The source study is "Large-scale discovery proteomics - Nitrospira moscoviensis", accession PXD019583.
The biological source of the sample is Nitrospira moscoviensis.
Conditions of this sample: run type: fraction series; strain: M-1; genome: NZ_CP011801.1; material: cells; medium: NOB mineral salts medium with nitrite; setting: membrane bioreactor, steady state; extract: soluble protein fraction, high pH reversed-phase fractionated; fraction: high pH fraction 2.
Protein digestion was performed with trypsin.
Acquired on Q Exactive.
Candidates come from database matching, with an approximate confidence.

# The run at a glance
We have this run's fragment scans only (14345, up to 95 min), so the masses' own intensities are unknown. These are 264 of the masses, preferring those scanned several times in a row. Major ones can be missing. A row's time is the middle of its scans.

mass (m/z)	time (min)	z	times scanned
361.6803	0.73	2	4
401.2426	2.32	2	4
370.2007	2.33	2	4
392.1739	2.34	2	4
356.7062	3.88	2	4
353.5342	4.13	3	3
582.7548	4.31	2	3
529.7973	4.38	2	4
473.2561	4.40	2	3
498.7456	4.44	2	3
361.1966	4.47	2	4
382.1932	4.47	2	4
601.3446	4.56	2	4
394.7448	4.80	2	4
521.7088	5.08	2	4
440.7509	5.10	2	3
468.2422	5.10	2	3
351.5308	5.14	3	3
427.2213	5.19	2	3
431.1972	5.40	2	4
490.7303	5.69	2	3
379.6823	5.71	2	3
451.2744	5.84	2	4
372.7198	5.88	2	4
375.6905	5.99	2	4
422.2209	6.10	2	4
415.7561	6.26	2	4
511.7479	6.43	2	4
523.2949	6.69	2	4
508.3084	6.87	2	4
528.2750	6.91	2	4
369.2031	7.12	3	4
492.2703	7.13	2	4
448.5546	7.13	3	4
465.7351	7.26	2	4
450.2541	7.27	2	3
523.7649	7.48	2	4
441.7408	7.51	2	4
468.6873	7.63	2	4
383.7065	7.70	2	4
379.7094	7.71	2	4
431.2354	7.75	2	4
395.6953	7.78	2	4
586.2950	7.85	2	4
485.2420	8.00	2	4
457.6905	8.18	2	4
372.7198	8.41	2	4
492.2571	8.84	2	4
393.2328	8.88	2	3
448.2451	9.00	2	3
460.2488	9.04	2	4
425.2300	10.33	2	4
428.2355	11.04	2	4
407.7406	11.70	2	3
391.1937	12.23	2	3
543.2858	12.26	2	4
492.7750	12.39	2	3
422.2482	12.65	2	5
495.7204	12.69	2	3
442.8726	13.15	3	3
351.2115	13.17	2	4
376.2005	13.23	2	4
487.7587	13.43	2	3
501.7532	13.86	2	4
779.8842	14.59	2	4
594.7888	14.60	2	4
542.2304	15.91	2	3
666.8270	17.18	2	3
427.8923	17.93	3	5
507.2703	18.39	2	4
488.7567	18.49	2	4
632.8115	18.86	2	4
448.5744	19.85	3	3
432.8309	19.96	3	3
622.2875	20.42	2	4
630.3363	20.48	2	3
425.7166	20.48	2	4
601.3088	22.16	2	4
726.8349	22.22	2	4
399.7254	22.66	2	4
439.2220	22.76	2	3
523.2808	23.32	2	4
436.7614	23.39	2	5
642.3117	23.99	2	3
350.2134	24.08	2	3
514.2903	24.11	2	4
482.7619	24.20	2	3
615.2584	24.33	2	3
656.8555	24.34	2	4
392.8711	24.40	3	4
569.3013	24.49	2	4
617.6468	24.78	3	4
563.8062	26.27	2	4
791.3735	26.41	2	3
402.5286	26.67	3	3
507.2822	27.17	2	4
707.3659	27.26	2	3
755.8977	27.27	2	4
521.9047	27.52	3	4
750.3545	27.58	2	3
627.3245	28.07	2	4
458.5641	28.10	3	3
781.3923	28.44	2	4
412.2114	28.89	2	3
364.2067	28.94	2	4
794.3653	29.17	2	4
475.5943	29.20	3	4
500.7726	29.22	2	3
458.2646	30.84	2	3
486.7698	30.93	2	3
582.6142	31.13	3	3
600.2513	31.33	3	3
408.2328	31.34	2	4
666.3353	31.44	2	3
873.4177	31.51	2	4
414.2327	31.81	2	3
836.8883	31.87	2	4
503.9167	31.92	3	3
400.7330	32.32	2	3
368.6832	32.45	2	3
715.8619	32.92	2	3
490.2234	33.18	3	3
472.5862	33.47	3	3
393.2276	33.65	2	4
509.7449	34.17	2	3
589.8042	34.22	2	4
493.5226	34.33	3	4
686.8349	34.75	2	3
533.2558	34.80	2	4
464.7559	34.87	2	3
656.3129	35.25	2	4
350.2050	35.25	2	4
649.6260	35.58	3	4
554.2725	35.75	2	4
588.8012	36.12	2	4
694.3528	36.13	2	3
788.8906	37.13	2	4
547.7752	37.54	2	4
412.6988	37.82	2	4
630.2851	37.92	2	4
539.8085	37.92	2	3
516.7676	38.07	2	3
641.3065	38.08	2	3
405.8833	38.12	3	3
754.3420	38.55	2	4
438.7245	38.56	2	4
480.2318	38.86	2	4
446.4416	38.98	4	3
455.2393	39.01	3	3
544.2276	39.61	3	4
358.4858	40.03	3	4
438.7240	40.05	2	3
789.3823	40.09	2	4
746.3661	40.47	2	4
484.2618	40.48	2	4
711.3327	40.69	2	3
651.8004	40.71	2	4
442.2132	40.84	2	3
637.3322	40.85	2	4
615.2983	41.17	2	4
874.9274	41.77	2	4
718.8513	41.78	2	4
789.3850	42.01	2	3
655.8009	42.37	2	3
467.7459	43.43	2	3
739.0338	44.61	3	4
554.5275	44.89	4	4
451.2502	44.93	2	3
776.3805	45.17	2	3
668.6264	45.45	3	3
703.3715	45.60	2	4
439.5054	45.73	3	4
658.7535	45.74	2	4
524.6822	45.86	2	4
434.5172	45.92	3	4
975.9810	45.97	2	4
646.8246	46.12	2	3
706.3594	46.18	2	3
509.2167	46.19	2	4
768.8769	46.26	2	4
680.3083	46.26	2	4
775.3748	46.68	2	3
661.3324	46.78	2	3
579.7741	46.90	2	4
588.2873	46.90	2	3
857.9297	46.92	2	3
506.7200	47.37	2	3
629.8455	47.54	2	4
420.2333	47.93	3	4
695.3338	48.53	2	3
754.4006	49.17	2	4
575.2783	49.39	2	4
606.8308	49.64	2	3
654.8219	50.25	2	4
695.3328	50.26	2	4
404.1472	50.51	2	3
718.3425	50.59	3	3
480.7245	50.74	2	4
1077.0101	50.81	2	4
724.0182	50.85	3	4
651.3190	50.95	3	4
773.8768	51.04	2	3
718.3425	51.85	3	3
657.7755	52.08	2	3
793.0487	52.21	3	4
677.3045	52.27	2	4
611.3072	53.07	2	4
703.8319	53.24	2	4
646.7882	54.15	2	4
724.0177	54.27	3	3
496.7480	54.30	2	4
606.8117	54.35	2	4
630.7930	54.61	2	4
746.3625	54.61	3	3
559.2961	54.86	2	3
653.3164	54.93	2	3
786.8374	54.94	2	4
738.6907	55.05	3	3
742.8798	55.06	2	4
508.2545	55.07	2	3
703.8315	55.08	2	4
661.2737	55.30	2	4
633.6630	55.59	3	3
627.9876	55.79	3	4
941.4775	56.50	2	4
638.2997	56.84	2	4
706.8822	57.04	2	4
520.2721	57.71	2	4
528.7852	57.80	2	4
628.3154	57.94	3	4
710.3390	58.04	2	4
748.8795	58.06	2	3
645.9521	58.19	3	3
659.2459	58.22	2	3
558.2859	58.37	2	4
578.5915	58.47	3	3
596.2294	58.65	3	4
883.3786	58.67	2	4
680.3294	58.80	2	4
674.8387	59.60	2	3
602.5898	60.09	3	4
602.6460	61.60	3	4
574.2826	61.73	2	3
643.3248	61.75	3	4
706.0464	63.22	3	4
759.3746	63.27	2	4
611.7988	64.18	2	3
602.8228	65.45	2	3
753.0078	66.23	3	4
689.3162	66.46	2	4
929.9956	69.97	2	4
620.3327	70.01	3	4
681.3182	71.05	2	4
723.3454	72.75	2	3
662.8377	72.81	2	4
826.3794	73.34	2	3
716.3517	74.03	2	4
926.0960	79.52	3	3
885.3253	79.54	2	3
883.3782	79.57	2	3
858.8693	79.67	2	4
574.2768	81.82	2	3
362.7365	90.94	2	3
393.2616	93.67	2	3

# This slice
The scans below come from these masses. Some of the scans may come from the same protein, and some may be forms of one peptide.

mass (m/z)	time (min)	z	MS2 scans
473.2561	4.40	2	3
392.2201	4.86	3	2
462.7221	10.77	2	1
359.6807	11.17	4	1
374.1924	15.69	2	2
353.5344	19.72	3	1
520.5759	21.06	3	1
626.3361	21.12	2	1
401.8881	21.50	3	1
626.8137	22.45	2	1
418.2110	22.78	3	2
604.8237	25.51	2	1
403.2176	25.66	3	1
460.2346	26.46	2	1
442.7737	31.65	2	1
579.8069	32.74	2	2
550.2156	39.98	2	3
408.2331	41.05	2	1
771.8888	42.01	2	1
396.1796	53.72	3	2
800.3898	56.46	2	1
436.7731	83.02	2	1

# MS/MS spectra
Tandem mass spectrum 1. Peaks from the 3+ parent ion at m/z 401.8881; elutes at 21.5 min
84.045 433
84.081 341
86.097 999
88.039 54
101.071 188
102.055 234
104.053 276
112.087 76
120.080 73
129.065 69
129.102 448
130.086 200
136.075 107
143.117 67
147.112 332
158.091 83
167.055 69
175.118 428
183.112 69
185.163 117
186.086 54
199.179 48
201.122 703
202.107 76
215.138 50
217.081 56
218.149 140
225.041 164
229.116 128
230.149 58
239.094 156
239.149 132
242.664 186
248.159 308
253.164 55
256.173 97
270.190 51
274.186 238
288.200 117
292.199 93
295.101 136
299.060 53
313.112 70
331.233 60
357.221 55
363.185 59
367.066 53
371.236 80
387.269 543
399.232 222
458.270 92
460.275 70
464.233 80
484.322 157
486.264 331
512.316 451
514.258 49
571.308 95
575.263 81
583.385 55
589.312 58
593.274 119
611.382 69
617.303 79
Annotation:
| m/z | ion |
|---|---|
| 84.05 | E-H2O immonium |
| 84.08 | K-NH3 immonium |
| 86.10 | L/I immonium |
| 88.04 | D immonium |
| 102.06 | E immonium |
| 112.09 | R-NH3 immonium |
| 129.10 | y1-H2O |
| 130.09 | y1-NH3 |
| 147.11 | y1 |
| 230.15 | y2-H2O |
| 248.16 | y2 |
| 253.16 | b2-NH3 |
| 270.19 | b2 |
| 363.19 | y3 |
| 371.24 | a3 |
| 399.23 | b3 |
| 464.23 | y4 |
| 484.32 | a4 |
| 512.32 | b4 |
| 575.26 | y5-H2O |
| 583.39 | a5 |
| 593.27 | y5 |
| 611.38 | b5 |
Sequences that fit:
* LRELVETDTK, 0.99

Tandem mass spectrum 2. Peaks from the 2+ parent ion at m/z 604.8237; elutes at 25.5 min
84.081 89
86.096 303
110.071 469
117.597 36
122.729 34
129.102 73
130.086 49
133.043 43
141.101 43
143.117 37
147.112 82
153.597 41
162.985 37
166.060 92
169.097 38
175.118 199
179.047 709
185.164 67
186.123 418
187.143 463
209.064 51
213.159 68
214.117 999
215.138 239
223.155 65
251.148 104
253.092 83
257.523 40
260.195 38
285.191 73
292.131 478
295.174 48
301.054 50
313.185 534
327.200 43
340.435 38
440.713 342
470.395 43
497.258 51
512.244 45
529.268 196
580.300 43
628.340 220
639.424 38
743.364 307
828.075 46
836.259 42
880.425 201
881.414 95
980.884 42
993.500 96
Annotation:
| m/z | ion |
|---|---|
| 86.10 | L/I immonium |
| 110.07 | H immonium |
| 175.12 | y1 |
| 187.14 | a2 |
| 215.14 | b2 |
| 440.71 | y7++ |
| 497.26 | y8++ |
| 512.24 | y4-NH3 |
| 529.27 | y4 |
| 580.30 | b5 |
| 628.34 | y5 |
| 743.36 | y6 |
| 880.43 | y7 |
| 993.50 | y8 |
Sequences that fit:
* TIIHDVPQER picked at isotope +1, 0.99

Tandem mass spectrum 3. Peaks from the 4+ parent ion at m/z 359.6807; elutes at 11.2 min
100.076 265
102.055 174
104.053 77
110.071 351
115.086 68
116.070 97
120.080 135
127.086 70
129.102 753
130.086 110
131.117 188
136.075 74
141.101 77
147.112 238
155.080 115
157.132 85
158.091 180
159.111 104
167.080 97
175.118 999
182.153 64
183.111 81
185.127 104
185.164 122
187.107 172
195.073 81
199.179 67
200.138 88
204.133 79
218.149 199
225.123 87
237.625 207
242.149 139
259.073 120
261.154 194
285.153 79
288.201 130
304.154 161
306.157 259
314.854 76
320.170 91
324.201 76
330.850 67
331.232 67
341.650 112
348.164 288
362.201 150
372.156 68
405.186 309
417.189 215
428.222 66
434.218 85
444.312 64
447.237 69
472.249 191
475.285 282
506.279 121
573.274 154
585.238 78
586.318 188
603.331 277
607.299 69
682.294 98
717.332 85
Annotation:
| m/z | ion |
|---|---|
| 102.06 | a1 |
| 104.05 | M immonium |
| 110.07 | H immonium |
| 158.09 | y1-NH3 |
| 175.12 | y1 |
| 306.16 | y2 |
| 348.16 | b3-H2O |
| 405.19 | b4-H2O |
| 417.19 | y3-NH3 |
| 428.22 | b9-H2O++ |
| 434.22 | y3 |
| 573.27 | b6-H2O |
| 717.33 | y6 |
Sequences that fit:
* EVHGPAKPGEQMR, 0.50
* something else, 0.50

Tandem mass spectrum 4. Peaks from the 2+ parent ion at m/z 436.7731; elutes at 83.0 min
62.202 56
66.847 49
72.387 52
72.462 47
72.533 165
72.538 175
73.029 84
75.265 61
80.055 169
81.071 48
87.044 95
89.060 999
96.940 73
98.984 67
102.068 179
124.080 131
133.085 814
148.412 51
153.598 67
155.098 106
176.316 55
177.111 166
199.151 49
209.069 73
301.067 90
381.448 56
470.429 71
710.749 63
Annotation: none made
Sequences that fit: unknown

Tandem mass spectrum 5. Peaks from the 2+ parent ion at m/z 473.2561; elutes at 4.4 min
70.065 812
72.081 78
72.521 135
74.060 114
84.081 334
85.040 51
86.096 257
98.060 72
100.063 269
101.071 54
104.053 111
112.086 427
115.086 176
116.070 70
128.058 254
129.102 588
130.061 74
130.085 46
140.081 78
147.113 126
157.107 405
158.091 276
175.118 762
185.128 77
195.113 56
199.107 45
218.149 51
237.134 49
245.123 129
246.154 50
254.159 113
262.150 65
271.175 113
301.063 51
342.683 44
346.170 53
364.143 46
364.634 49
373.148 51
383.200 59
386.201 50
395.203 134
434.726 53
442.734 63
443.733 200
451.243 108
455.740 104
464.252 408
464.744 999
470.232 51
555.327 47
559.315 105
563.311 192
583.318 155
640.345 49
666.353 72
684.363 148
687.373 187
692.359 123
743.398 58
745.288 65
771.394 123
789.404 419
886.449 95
Annotation:
| m/z | ion |
|---|---|
| 70.07 | P immonium |
| 74.06 | T immonium |
| 86.10 | L/I immonium |
| 112.09 | R-NH3 immonium |
| 157.11 | y1-H2O |
| 158.09 | y1-NH3 |
| 175.12 | y1 |
| 237.13 | b2-NH3 |
| 245.12 | y2-NH3 |
| 254.16 | b2 |
| 262.15 | y2 |
| 342.68 | b6++ |
| 346.17 | y3-NH3 |
| 383.20 | b3 |
| 386.20 | b7++ |
| 395.20 | y7++ |
| 464.25 | prec-H2O++ |
| 464.74 | prec-NH3++ |
| 470.23 | b4 |
| 563.31 | y5 |
| 583.32 | b5 |
| 666.35 | b6-H2O |
| 684.36 | b6 |
| 692.36 | y6 |
| 743.40 | a7 |
| 771.39 | b7 |
| 789.40 | y7 |
Sequences that fit:
* RPESLTSR, 0.99

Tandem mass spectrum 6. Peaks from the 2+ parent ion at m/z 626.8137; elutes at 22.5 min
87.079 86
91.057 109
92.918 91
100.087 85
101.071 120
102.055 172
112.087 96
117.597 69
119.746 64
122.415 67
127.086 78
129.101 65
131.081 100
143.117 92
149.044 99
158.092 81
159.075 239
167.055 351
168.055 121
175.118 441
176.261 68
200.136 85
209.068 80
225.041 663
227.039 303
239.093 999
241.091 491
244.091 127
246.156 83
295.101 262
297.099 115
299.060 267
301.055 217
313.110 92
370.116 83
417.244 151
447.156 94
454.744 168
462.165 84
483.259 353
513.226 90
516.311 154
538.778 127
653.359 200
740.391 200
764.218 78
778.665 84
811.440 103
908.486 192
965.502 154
Annotation:
| m/z | ion |
|---|---|
| 102.06 | E immonium |
| 112.09 | R-NH3 immonium |
| 131.08 | a2 |
| 158.09 | y1-NH3 |
| 159.08 | b2 |
| 175.12 | y1 |
| 244.09 | internal GEG |
| 417.24 | y3 |
| 454.74 | y8++ |
| 483.26 | y9++ |
| 513.23 | b6 |
| 516.31 | y4 |
| 538.78 | y10-H2O++ |
| 740.39 | y6 |
| 811.44 | y7 |
| 908.49 | y8 |
| 965.50 | y9 |
Sequences that fit:
* TGEGPASHVLER, 0.99

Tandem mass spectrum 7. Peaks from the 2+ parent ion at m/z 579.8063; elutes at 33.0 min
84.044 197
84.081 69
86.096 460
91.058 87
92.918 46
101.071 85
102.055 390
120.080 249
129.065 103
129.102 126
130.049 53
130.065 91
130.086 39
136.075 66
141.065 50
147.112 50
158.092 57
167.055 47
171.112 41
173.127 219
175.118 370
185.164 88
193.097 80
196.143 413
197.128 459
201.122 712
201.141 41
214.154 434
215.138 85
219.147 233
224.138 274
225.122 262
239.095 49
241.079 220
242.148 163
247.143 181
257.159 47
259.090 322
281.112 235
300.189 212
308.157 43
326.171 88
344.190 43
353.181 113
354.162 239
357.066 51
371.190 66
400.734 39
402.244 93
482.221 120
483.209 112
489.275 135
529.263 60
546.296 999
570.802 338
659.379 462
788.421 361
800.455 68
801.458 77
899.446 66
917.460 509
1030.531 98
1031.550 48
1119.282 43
Annotation:
| m/z | ion |
|---|---|
| 84.04 | E-H2O immonium |
| 86.10 | L/I immonium |
| 101.07 | a1 |
| 102.06 | E immonium |
| 129.07 | internal GA |
| 158.09 | y1-NH3 |
| 171.11 | internal IG |
| 175.12 | y1 |
| 214.15 | a2 |
| 224.14 | b2-H2O |
| 225.12 | b2-NH3 |
| 241.08 | internal EE-H2O |
| 242.15 | b2 |
| 257.16 | y2-NH3 |
| 259.09 | internal EE |
| 353.18 | b3-H2O |
| 354.16 | b3-NH3 |
| 371.19 | b3 |
| 402.24 | y4 |
| 482.22 | b4-H2O |
| 483.21 | b4-NH3 |
| 489.28 | y5 |
| 546.30 | y6 |
| 570.80 | prec-H2O++ |
| 659.38 | y7 |
| 788.42 | y8 |
| 899.45 | y9-H2O |
| 917.46 | y9 |
Sequences that fit:
* QLEEIGSGAVR, 0.99

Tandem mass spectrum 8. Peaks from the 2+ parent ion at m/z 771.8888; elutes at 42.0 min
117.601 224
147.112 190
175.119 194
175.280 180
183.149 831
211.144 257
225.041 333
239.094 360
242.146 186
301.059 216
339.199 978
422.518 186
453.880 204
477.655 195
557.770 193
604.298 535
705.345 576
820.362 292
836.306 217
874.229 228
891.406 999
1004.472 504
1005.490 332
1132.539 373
Annotation: none made
Sequences that fit: unassigned

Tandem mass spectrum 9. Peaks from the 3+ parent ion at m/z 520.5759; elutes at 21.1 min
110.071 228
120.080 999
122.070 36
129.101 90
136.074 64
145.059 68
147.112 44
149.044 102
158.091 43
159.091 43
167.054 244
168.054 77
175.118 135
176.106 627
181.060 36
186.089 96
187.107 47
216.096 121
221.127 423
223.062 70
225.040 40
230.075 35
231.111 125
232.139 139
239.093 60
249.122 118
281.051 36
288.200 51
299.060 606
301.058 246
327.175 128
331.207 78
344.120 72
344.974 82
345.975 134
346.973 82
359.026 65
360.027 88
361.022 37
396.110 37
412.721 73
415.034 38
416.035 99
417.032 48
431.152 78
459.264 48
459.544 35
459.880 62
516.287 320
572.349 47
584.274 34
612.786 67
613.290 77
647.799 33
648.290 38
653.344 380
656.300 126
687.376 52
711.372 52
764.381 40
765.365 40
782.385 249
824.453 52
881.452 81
Annotation:
| m/z | ion |
|---|---|
| 110.07 | H immonium |
| 120.08 | F immonium |
| 145.06 | internal SG |
| 158.09 | y1-NH3 |
| 175.12 | y1 |
| 221.13 | a2 |
| 230.08 | internal ND |
| 231.11 | b2-H2O |
| 232.14 | y2 |
| 249.12 | b2 |
| 327.18 | y6++ |
| 331.21 | y3 |
| 344.12 | internal GGND |
| 459.26 | y4 |
| 516.29 | y5 |
| 584.27 | y11++ |
| 612.79 | y12++ |
| 613.29 | y12++ isotope |
| 653.34 | y6 |
| 656.30 | y13++ |
| 764.38 | y7-H2O |
| 765.37 | y7-NH3 |
| 782.39 | y7 |
| 881.45 | y8 |
Sequences that fit:
* FTSGGNDVEHGQVGR, 0.99

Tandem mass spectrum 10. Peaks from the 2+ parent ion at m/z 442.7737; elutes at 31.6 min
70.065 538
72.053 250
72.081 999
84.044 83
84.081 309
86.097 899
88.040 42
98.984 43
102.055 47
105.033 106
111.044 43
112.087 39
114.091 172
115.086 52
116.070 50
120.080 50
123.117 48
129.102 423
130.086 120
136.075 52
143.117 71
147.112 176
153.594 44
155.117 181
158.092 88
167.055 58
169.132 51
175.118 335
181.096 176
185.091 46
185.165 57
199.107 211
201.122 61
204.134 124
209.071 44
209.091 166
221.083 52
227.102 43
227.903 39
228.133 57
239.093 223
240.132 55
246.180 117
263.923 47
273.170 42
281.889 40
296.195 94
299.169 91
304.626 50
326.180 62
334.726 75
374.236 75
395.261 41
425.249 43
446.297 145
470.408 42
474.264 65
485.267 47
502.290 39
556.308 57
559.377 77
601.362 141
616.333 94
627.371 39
Annotation:
| m/z | ion |
|---|---|
| 70.07 | P immonium |
| 72.08 | V immonium |
| 84.04 | E-H2O immonium |
| 84.08 | K-NH3 immonium |
| 86.10 | L/I immonium |
| 102.06 | a1 |
| 129.10 | y1-H2O |
| 130.09 | y1-NH3 |
| 147.11 | y1 |
| 199.11 | a2 |
| 201.12 | internal TV |
| 209.09 | b2-H2O |
| 227.10 | b2 |
| 246.18 | y2 |
| 446.30 | y4 |
| 559.38 | y5 |
Sequences that fit:
* EPVITVVK, 0.95

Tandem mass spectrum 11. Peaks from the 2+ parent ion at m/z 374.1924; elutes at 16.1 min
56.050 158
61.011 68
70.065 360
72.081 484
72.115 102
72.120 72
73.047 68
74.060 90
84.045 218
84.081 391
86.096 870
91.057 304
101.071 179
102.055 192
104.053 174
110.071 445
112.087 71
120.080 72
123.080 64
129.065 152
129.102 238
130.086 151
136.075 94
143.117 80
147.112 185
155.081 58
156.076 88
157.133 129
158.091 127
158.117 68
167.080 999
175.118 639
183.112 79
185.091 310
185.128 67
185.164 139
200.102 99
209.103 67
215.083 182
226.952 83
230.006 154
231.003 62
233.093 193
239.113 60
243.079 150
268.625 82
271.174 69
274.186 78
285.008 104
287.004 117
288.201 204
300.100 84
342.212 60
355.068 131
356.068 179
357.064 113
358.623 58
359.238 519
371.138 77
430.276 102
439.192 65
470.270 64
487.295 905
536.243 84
Annotation:
| m/z | ion |
|---|---|
| 84.05 | E-H2O immonium |
| 86.10 | L/I immonium |
| 102.06 | a1 |
| 104.05 | M immonium |
| 112.09 | R-NH3 immonium |
| 158.09 | y1-NH3 |
| 175.12 | y1 |
| 200.10 | internal GAA |
| 233.09 | a2 |
| 243.08 | b2-H2O |
| 271.17 | y2-NH3 |
| 288.20 | y2 |
| 300.10 | b3-H2O |
| 342.21 | y3-NH3 |
| 359.24 | y3 |
| 371.14 | b4-H2O |
| 430.28 | y4 |
| 470.27 | y5-NH3 |
| 487.30 | y5 |
Sequences that fit:
* EMGAALR, 0.99

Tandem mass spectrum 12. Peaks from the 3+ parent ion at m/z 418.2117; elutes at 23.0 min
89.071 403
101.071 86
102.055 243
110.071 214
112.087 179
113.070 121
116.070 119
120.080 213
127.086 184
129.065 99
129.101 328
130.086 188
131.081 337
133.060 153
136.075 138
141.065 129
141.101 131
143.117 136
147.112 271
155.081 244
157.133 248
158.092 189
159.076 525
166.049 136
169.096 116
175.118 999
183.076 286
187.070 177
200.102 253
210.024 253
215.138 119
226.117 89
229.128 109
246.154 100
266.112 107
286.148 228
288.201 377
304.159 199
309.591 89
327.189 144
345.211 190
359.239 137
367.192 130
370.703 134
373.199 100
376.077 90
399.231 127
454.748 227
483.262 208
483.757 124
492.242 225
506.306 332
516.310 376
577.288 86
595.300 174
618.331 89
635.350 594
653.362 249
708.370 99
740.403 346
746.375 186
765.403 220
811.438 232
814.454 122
The same neutral mass as scan 6, at another charge. Recurring here: scan 6's b2, y1, y4, y6, y7, y8++ and y9++.
Annotation:
| m/z | ion |
|---|---|
| 102.06 | E immonium |
| 110.07 | H immonium |
| 112.09 | R-NH3 immonium |
| 127.09 | internal GP-CO |
| 131.08 | a2 |
| 141.07 | b2-H2O |
| 141.10 | internal PA-CO |
| 155.08 | internal GP |
| 158.09 | y1-NH3 |
| 159.08 | b2 |
| 169.10 | internal PA |
| 175.12 | y1 |
| 187.07 | internal GE |
| 226.12 | internal GPA |
| 286.15 | y2-H2O |
| 304.16 | y2 |
| 327.19 | y5++ |
| 370.70 | y6++ |
| 399.23 | y3-H2O |
| 454.75 | y8++ |
| 483.26 | y9++ |
| 516.31 | y4 |
| 635.35 | y5-H2O |
| 653.36 | y5 |
| 740.40 | y6 |
| 811.44 | y7 |
Sequences that fit:
* TGEGPASHVLER, 0.99

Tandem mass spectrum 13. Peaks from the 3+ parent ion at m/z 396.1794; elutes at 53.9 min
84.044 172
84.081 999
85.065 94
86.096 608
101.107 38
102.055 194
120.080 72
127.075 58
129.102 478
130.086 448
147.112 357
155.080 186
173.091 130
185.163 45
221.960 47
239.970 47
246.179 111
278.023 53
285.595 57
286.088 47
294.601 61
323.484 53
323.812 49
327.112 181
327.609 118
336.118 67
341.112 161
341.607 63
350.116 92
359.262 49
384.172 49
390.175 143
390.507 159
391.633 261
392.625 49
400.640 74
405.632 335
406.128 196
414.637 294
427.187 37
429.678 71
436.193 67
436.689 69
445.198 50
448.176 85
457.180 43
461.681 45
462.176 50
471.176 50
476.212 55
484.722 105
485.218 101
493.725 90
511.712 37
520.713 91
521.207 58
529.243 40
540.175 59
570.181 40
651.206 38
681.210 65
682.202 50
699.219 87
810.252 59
Annotation:
| m/z | ion |
|---|---|
| 84.04 | E-H2O immonium |
| 84.08 | K-NH3 immonium |
| 86.10 | L/I immonium |
| 101.11 | K immonium |
| 102.06 | a1 |
| 120.08 | F immonium |
| 129.10 | y1-H2O |
| 130.09 | y1-NH3 |
| 147.11 | y1 |
| 173.09 | a2 |
| 246.18 | y2 |
| 359.26 | y3 |
| 390.18 | prec-H2O+++ |
| 390.51 | prec-NH3+++ |
| 436.19 | y7-H2O++ |
| 436.69 | y7-NH3++ |
| 445.20 | y7++ |
| 484.72 | y8-H2O++ |
| 493.73 | y8++ |
| 529.24 | y9++ |
| 681.21 | b6-H2O |
| 699.22 | b6 |
| 810.25 | b7-H2O |
Sequences that fit:
* EAPSFEEIVK + a calcium ion in place of two protons (+37.947 Da) (site open), 0.90

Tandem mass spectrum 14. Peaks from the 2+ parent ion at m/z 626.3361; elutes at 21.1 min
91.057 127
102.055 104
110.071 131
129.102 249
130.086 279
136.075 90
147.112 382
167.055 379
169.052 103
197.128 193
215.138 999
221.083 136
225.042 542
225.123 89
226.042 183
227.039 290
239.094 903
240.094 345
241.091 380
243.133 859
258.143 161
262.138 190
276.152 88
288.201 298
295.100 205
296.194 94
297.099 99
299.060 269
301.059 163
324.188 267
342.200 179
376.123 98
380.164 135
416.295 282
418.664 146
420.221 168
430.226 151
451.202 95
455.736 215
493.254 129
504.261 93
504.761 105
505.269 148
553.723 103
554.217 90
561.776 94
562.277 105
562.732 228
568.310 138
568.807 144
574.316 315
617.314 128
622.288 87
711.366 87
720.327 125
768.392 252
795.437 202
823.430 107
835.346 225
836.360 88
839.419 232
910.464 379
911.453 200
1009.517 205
Annotation:
| m/z | ion |
|---|---|
| 102.06 | a1 |
| 110.07 | H immonium |
| 129.10 | y1-H2O |
| 130.09 | y1-NH3 |
| 147.11 | y1 |
| 215.14 | a2 |
| 225.12 | b2-H2O |
| 243.13 | b2 |
| 258.14 | y2-H2O |
| 276.15 | y2 |
| 324.19 | b3-H2O |
| 342.20 | b3 |
| 420.22 | y9++ |
| 455.74 | y10++ |
| 505.27 | y11++ |
| 574.32 | y6 |
| 711.37 | y7 |
| 768.39 | y8 |
| 839.42 | y9 |
| 910.46 | y10 |
| 1009.52 | y11 |
Sequences that fit:
* ELVAAGHGGALEK, 0.99

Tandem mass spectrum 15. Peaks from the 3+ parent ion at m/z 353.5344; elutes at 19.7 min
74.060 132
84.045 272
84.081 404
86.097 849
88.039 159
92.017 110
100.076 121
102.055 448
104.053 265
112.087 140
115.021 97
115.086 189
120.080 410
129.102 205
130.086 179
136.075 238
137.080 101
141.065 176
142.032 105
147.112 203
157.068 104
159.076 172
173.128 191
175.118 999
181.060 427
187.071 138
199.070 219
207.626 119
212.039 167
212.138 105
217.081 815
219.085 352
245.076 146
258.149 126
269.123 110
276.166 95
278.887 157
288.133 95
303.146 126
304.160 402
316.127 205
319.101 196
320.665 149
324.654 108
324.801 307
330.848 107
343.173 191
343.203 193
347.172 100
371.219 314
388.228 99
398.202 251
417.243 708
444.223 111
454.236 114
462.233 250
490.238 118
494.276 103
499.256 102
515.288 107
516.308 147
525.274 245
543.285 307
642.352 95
Annotation:
| m/z | ion |
|---|---|
| 74.06 | T immonium |
| 84.05 | E-H2O immonium |
| 86.10 | L/I immonium |
| 88.04 | D immonium |
| 102.06 | E immonium |
| 112.09 | R-NH3 immonium |
| 159.08 | a2 |
| 175.12 | y1 |
| 187.07 | b2 |
| 304.16 | y2 |
| 343.17 | b3 |
| 417.24 | y3 |
| 494.28 | y8++ |
| 515.29 | a5 |
| 516.31 | y4 |
| 525.27 | b5-H2O |
| 543.29 | b5 |
| 642.35 | b6 |
Sequences that fit:
* ADRVTVLER, 0.99

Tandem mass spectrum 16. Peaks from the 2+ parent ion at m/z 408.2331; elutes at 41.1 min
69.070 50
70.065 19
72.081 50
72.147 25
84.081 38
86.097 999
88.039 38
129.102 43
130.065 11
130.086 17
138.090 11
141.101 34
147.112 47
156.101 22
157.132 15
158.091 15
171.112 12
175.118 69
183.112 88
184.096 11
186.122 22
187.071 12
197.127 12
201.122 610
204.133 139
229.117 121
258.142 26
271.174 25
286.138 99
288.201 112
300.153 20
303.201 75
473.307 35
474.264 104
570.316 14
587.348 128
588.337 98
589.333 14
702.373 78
Annotation:
| m/z | ion |
|---|---|
| 86.10 | L/I immonium |
| 88.04 | D immonium |
| 158.09 | y1-NH3 |
| 171.11 | internal IG |
| 175.12 | y1 |
| 187.07 | internal GE |
| 201.12 | a2 |
| 229.12 | b2 |
| 271.17 | y2-NH3 |
| 286.14 | internal DIG |
| 288.20 | y2 |
| 300.15 | internal IGE |
| 474.26 | y4 |
| 570.32 | y5-NH3 |
| 587.35 | y5 |
| 702.37 | y6 |
Sequences that fit:
* IDIGEIR, 0.95

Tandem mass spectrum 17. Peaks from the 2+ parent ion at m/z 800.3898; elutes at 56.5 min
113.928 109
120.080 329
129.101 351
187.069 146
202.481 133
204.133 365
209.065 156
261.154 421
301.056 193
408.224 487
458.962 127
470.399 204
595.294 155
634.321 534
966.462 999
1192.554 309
Annotation:
| m/z | ion |
|---|---|
| 120.08 | F immonium |
| 129.10 | y1-H2O |
| 187.07 | internal GE |
| 204.13 | y2 |
| 261.15 | y3 |
| 408.22 | y4 |
| 634.32 | y6 |
| 966.46 | b9 |
| 1192.55 | b11 |
Sequences that fit:
* (pyro)-QVGEALRNDPEFGGK, 0.90

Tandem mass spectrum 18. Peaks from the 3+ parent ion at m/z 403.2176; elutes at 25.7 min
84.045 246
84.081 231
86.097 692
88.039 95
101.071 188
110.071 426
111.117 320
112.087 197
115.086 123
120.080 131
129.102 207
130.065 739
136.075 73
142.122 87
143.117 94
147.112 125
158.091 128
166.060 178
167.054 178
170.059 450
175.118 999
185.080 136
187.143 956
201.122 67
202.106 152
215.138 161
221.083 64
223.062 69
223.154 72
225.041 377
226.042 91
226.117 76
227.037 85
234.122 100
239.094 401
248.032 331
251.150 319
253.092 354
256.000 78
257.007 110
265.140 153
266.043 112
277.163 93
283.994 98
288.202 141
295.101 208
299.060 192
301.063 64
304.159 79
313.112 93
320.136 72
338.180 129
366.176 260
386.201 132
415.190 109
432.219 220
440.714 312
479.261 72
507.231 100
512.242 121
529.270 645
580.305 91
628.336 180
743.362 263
Annotation:
| m/z | ion |
|---|---|
| 84.05 | E-H2O immonium |
| 86.10 | L/I immonium |
| 88.04 | D immonium |
| 101.07 | Q immonium |
| 110.07 | H immonium |
| 112.09 | R-NH3 immonium |
| 158.09 | y1-NH3 |
| 175.12 | y1 |
| 187.14 | a2 |
| 215.14 | b2 |
| 265.14 | y4++ |
| 304.16 | y2 |
| 366.18 | internal IHD |
| 415.19 | y3-NH3 |
| 432.22 | y3 |
| 440.71 | y7++ |
| 479.26 | internal IIHD |
| 512.24 | y4-NH3 |
| 529.27 | y4 |
| 580.31 | b5 |
| 628.34 | y5 |
| 743.36 | y6 |
Sequences that fit:
* TIIHDVPQER, 0.99

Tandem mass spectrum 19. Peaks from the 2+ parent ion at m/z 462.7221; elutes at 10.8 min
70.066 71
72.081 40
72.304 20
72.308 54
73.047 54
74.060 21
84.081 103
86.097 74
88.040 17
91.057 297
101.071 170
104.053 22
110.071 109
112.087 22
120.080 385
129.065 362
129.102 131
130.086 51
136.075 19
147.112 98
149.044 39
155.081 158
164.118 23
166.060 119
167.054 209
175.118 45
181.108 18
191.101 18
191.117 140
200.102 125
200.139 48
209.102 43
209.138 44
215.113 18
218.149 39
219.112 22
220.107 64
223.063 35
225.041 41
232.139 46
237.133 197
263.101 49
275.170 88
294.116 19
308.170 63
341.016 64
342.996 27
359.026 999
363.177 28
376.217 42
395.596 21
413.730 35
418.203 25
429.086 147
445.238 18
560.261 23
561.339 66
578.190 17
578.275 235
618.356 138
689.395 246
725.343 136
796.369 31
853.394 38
Annotation:
| m/z | ion |
|---|---|
| 74.06 | T immonium |
| 84.08 | K-NH3 immonium |
| 88.04 | D immonium |
| 101.07 | a2 |
| 120.08 | F immonium |
| 129.07 | b2 |
| 129.10 | y1-H2O |
| 130.09 | y1-NH3 |
| 147.11 | y1 |
| 200.10 | b3 |
| 200.14 | y2-H2O |
| 218.15 | y2 |
| 275.17 | y3 |
| 363.18 | y7++ |
| 376.22 | y4 |
| 418.20 | y9-H2O++ |
| 445.24 | y5-H2O |
| 560.26 | y6-H2O |
| 578.28 | y6 |
| 725.34 | y7 |
| 853.39 | y9 |
Sequences that fit:
* AGAFDSTGAK, 0.99

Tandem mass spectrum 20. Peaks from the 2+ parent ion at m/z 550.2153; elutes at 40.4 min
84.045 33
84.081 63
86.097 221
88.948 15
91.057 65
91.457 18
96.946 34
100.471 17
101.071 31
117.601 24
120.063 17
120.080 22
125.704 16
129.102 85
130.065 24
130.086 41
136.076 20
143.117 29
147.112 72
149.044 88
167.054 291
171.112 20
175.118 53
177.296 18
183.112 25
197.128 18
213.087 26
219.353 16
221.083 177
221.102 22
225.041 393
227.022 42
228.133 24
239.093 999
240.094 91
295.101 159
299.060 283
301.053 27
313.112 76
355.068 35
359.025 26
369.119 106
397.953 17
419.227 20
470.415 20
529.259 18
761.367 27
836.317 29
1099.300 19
Annotation: none made
Sequences that fit: no confident match

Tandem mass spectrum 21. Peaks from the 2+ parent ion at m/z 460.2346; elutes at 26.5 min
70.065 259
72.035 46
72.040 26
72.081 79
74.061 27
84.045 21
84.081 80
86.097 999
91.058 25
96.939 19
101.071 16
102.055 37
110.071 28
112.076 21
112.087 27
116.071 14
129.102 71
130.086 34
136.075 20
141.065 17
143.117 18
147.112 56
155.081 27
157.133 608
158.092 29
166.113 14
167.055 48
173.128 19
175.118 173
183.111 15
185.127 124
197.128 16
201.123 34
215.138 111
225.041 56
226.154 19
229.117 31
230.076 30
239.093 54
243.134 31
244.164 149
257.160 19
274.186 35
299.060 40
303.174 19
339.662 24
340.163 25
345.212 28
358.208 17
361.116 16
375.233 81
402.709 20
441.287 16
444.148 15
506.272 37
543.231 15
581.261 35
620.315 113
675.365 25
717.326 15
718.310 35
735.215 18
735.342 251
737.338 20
Annotation:
| m/z | ion |
|---|---|
| 72.08 | V immonium |
| 74.06 | T immonium |
| 86.10 | L/I immonium |
| 112.09 | R-NH3 immonium |
| 157.13 | a2 |
| 158.09 | y1-NH3 |
| 173.13 | internal TV-CO |
| 175.12 | y1 |
| 183.11 | internal TV-H2O |
| 185.13 | b2 |
| 201.12 | internal TV |
| 229.12 | internal LD |
| 230.08 | internal DN |
| 257.16 | y2-NH3 |
| 274.19 | y2 |
| 358.21 | y3-NH3 |
| 361.12 | internal DNM |
| 375.23 | y3 |
| 506.27 | y4 |
| 620.32 | y5 |
| 717.33 | y6-H2O |
| 718.31 | y6-NH3 |
| 735.34 | y6 |
Sequences that fit:
* ALDNMTVR, 0.99

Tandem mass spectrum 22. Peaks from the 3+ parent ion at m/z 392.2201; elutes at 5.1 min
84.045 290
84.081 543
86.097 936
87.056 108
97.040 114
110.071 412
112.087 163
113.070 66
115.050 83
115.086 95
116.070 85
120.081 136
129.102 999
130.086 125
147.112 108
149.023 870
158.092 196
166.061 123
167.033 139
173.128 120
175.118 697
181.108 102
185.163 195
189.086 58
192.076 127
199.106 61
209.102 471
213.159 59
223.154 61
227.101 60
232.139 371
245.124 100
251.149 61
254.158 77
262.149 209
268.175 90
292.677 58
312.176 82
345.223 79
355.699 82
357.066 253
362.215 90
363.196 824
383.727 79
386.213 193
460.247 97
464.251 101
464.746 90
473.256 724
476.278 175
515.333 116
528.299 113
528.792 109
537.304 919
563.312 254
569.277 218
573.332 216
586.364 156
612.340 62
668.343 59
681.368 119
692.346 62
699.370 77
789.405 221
Relative to scan 5, the neutral mass is about 229.14 Da heavier. Shared peaks include scan 5's y1, y2, y5, y6 and y7. Moved by the same mass: that scan's b3 to 612.34 (b5 here), b4 to 699.37 (b6 here).
Annotation:
| m/z | ion |
|---|---|
| 84.05 | E-H2O immonium |
| 84.08 | K-NH3 immonium |
| 86.10 | L/I immonium |
| 112.09 | R-NH3 immonium |
| 158.09 | y1-NH3 |
| 175.12 | y1 |
| 189.09 | internal TS |
| 199.11 | internal PE-CO |
| 227.10 | internal PE |
| 245.12 | y2-NH3 |
| 254.16 | internal RP |
| 262.15 | y2 |
| 363.20 | y3 |
| 386.21 | prec-H2O+++ |
| 464.25 | y8-H2O++ |
| 464.75 | y8-NH3++ |
| 473.26 | y8++ |
| 476.28 | y4 |
| 528.30 | y9-H2O++ |
| 528.79 | y9-NH3++ |
| 537.30 | y9++ |
| 563.31 | y5 |
| 612.34 | b5 |
| 681.37 | b6-H2O |
| 692.35 | y6 |
| 699.37 | b6 |
| 789.41 | y7 |
Sequences that fit:
* TKRPESLTSR, 0.99

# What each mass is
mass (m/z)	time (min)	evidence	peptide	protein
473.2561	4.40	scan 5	RPESLTSR	Transcriptional regulator, LuxR family (A0A0K2GIR6)
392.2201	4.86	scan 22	TKRPESLTSR	Transcriptional regulator, LuxR family (A0A0K2GIR6)
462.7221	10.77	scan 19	AGAFDSTGAK	dnaE
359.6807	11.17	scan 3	EVHGPAKPGEQMR (only a guess)	Putative UDP-glucose 4-epimerase (A0A0K2GHX0), if the peptide is right
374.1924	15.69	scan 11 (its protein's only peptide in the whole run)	EMGAALR	ruvB (rests on one peptide)
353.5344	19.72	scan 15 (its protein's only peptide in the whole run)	ADRVTVLER	exbD (rests on one peptide)
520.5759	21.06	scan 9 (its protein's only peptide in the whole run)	FTSGGNDVEHGQVGR	Uncharacterized protein (A0A0K2GH91) (rests on one peptide)
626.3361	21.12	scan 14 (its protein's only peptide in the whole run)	ELVAAGHGGALEK	cmk (rests on one peptide)
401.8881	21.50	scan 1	LRELVETDTK	dnaE
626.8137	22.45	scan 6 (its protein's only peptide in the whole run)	TGEGPASHVLER	RDD domain-containing protein (A0A0K2G9M6) (rests on one peptide)
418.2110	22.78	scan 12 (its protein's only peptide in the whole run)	TGEGPASHVLER	RDD domain-containing protein (A0A0K2G9M6) (rests on one peptide)
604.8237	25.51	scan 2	TIIHDVPQER picked at isotope +1	Glycoside hydrolase, family 57 (A0A0K2GH10)
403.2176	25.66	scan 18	TIIHDVPQER	Glycoside hydrolase, family 57 (A0A0K2GH10)
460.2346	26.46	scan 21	ALDNMTVR	bcp3
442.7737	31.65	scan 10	EPVITVVK	AsmA domain-containing protein (A0A0K2G6P0)
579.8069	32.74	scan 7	QLEEIGSGAVR	Glycoside hydrolase, family 57 (A0A0K2GH10)
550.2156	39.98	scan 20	not assigned	-
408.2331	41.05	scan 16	IDIGEIR	AsmA domain-containing protein (A0A0K2G6P0)
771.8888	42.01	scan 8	not assigned	-
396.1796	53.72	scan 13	EAPSFEEIVK and a calcium ion in place of two protons (+37.947 Da), position not fixed by the fragments	Putative dihem cytochrome c (A0A0K2GGR8)
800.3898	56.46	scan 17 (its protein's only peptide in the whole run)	(pyro)-QVGEALRNDPEFGGK	Putative Small-conductance mechanosensitive ion channel (A0A0K2GI23) (rests on one peptide)
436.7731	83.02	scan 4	not assigned	-

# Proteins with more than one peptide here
- Scans 1 and 19: 2 peptides of DNA polymerase III subunit alpha (dnaE, A0A0K2GC83). These scans cover residues 485-494 and 878-887 of its 1153 residues.
- Scans 2, 7 and 18: 2 peptides of Glycoside hydrolase, family 57 (NITMOv2_3743, A0A0K2GH10). These scans cover residues 64-74 and 365-374 of its 733 residues.
- Scans 5 and 22: 2 peptides of Transcriptional regulator, LuxR family (NITMOv2_4457, A0A0K2GIR6). These scans cover residues 23-32 of its 92 residues.
- Scans 10 and 16: 2 peptides of AsmA domain-containing protein (NITMOv2_0201, A0A0K2G6P0). These scans cover residues 46-52 and 108-115 of its 549 residues.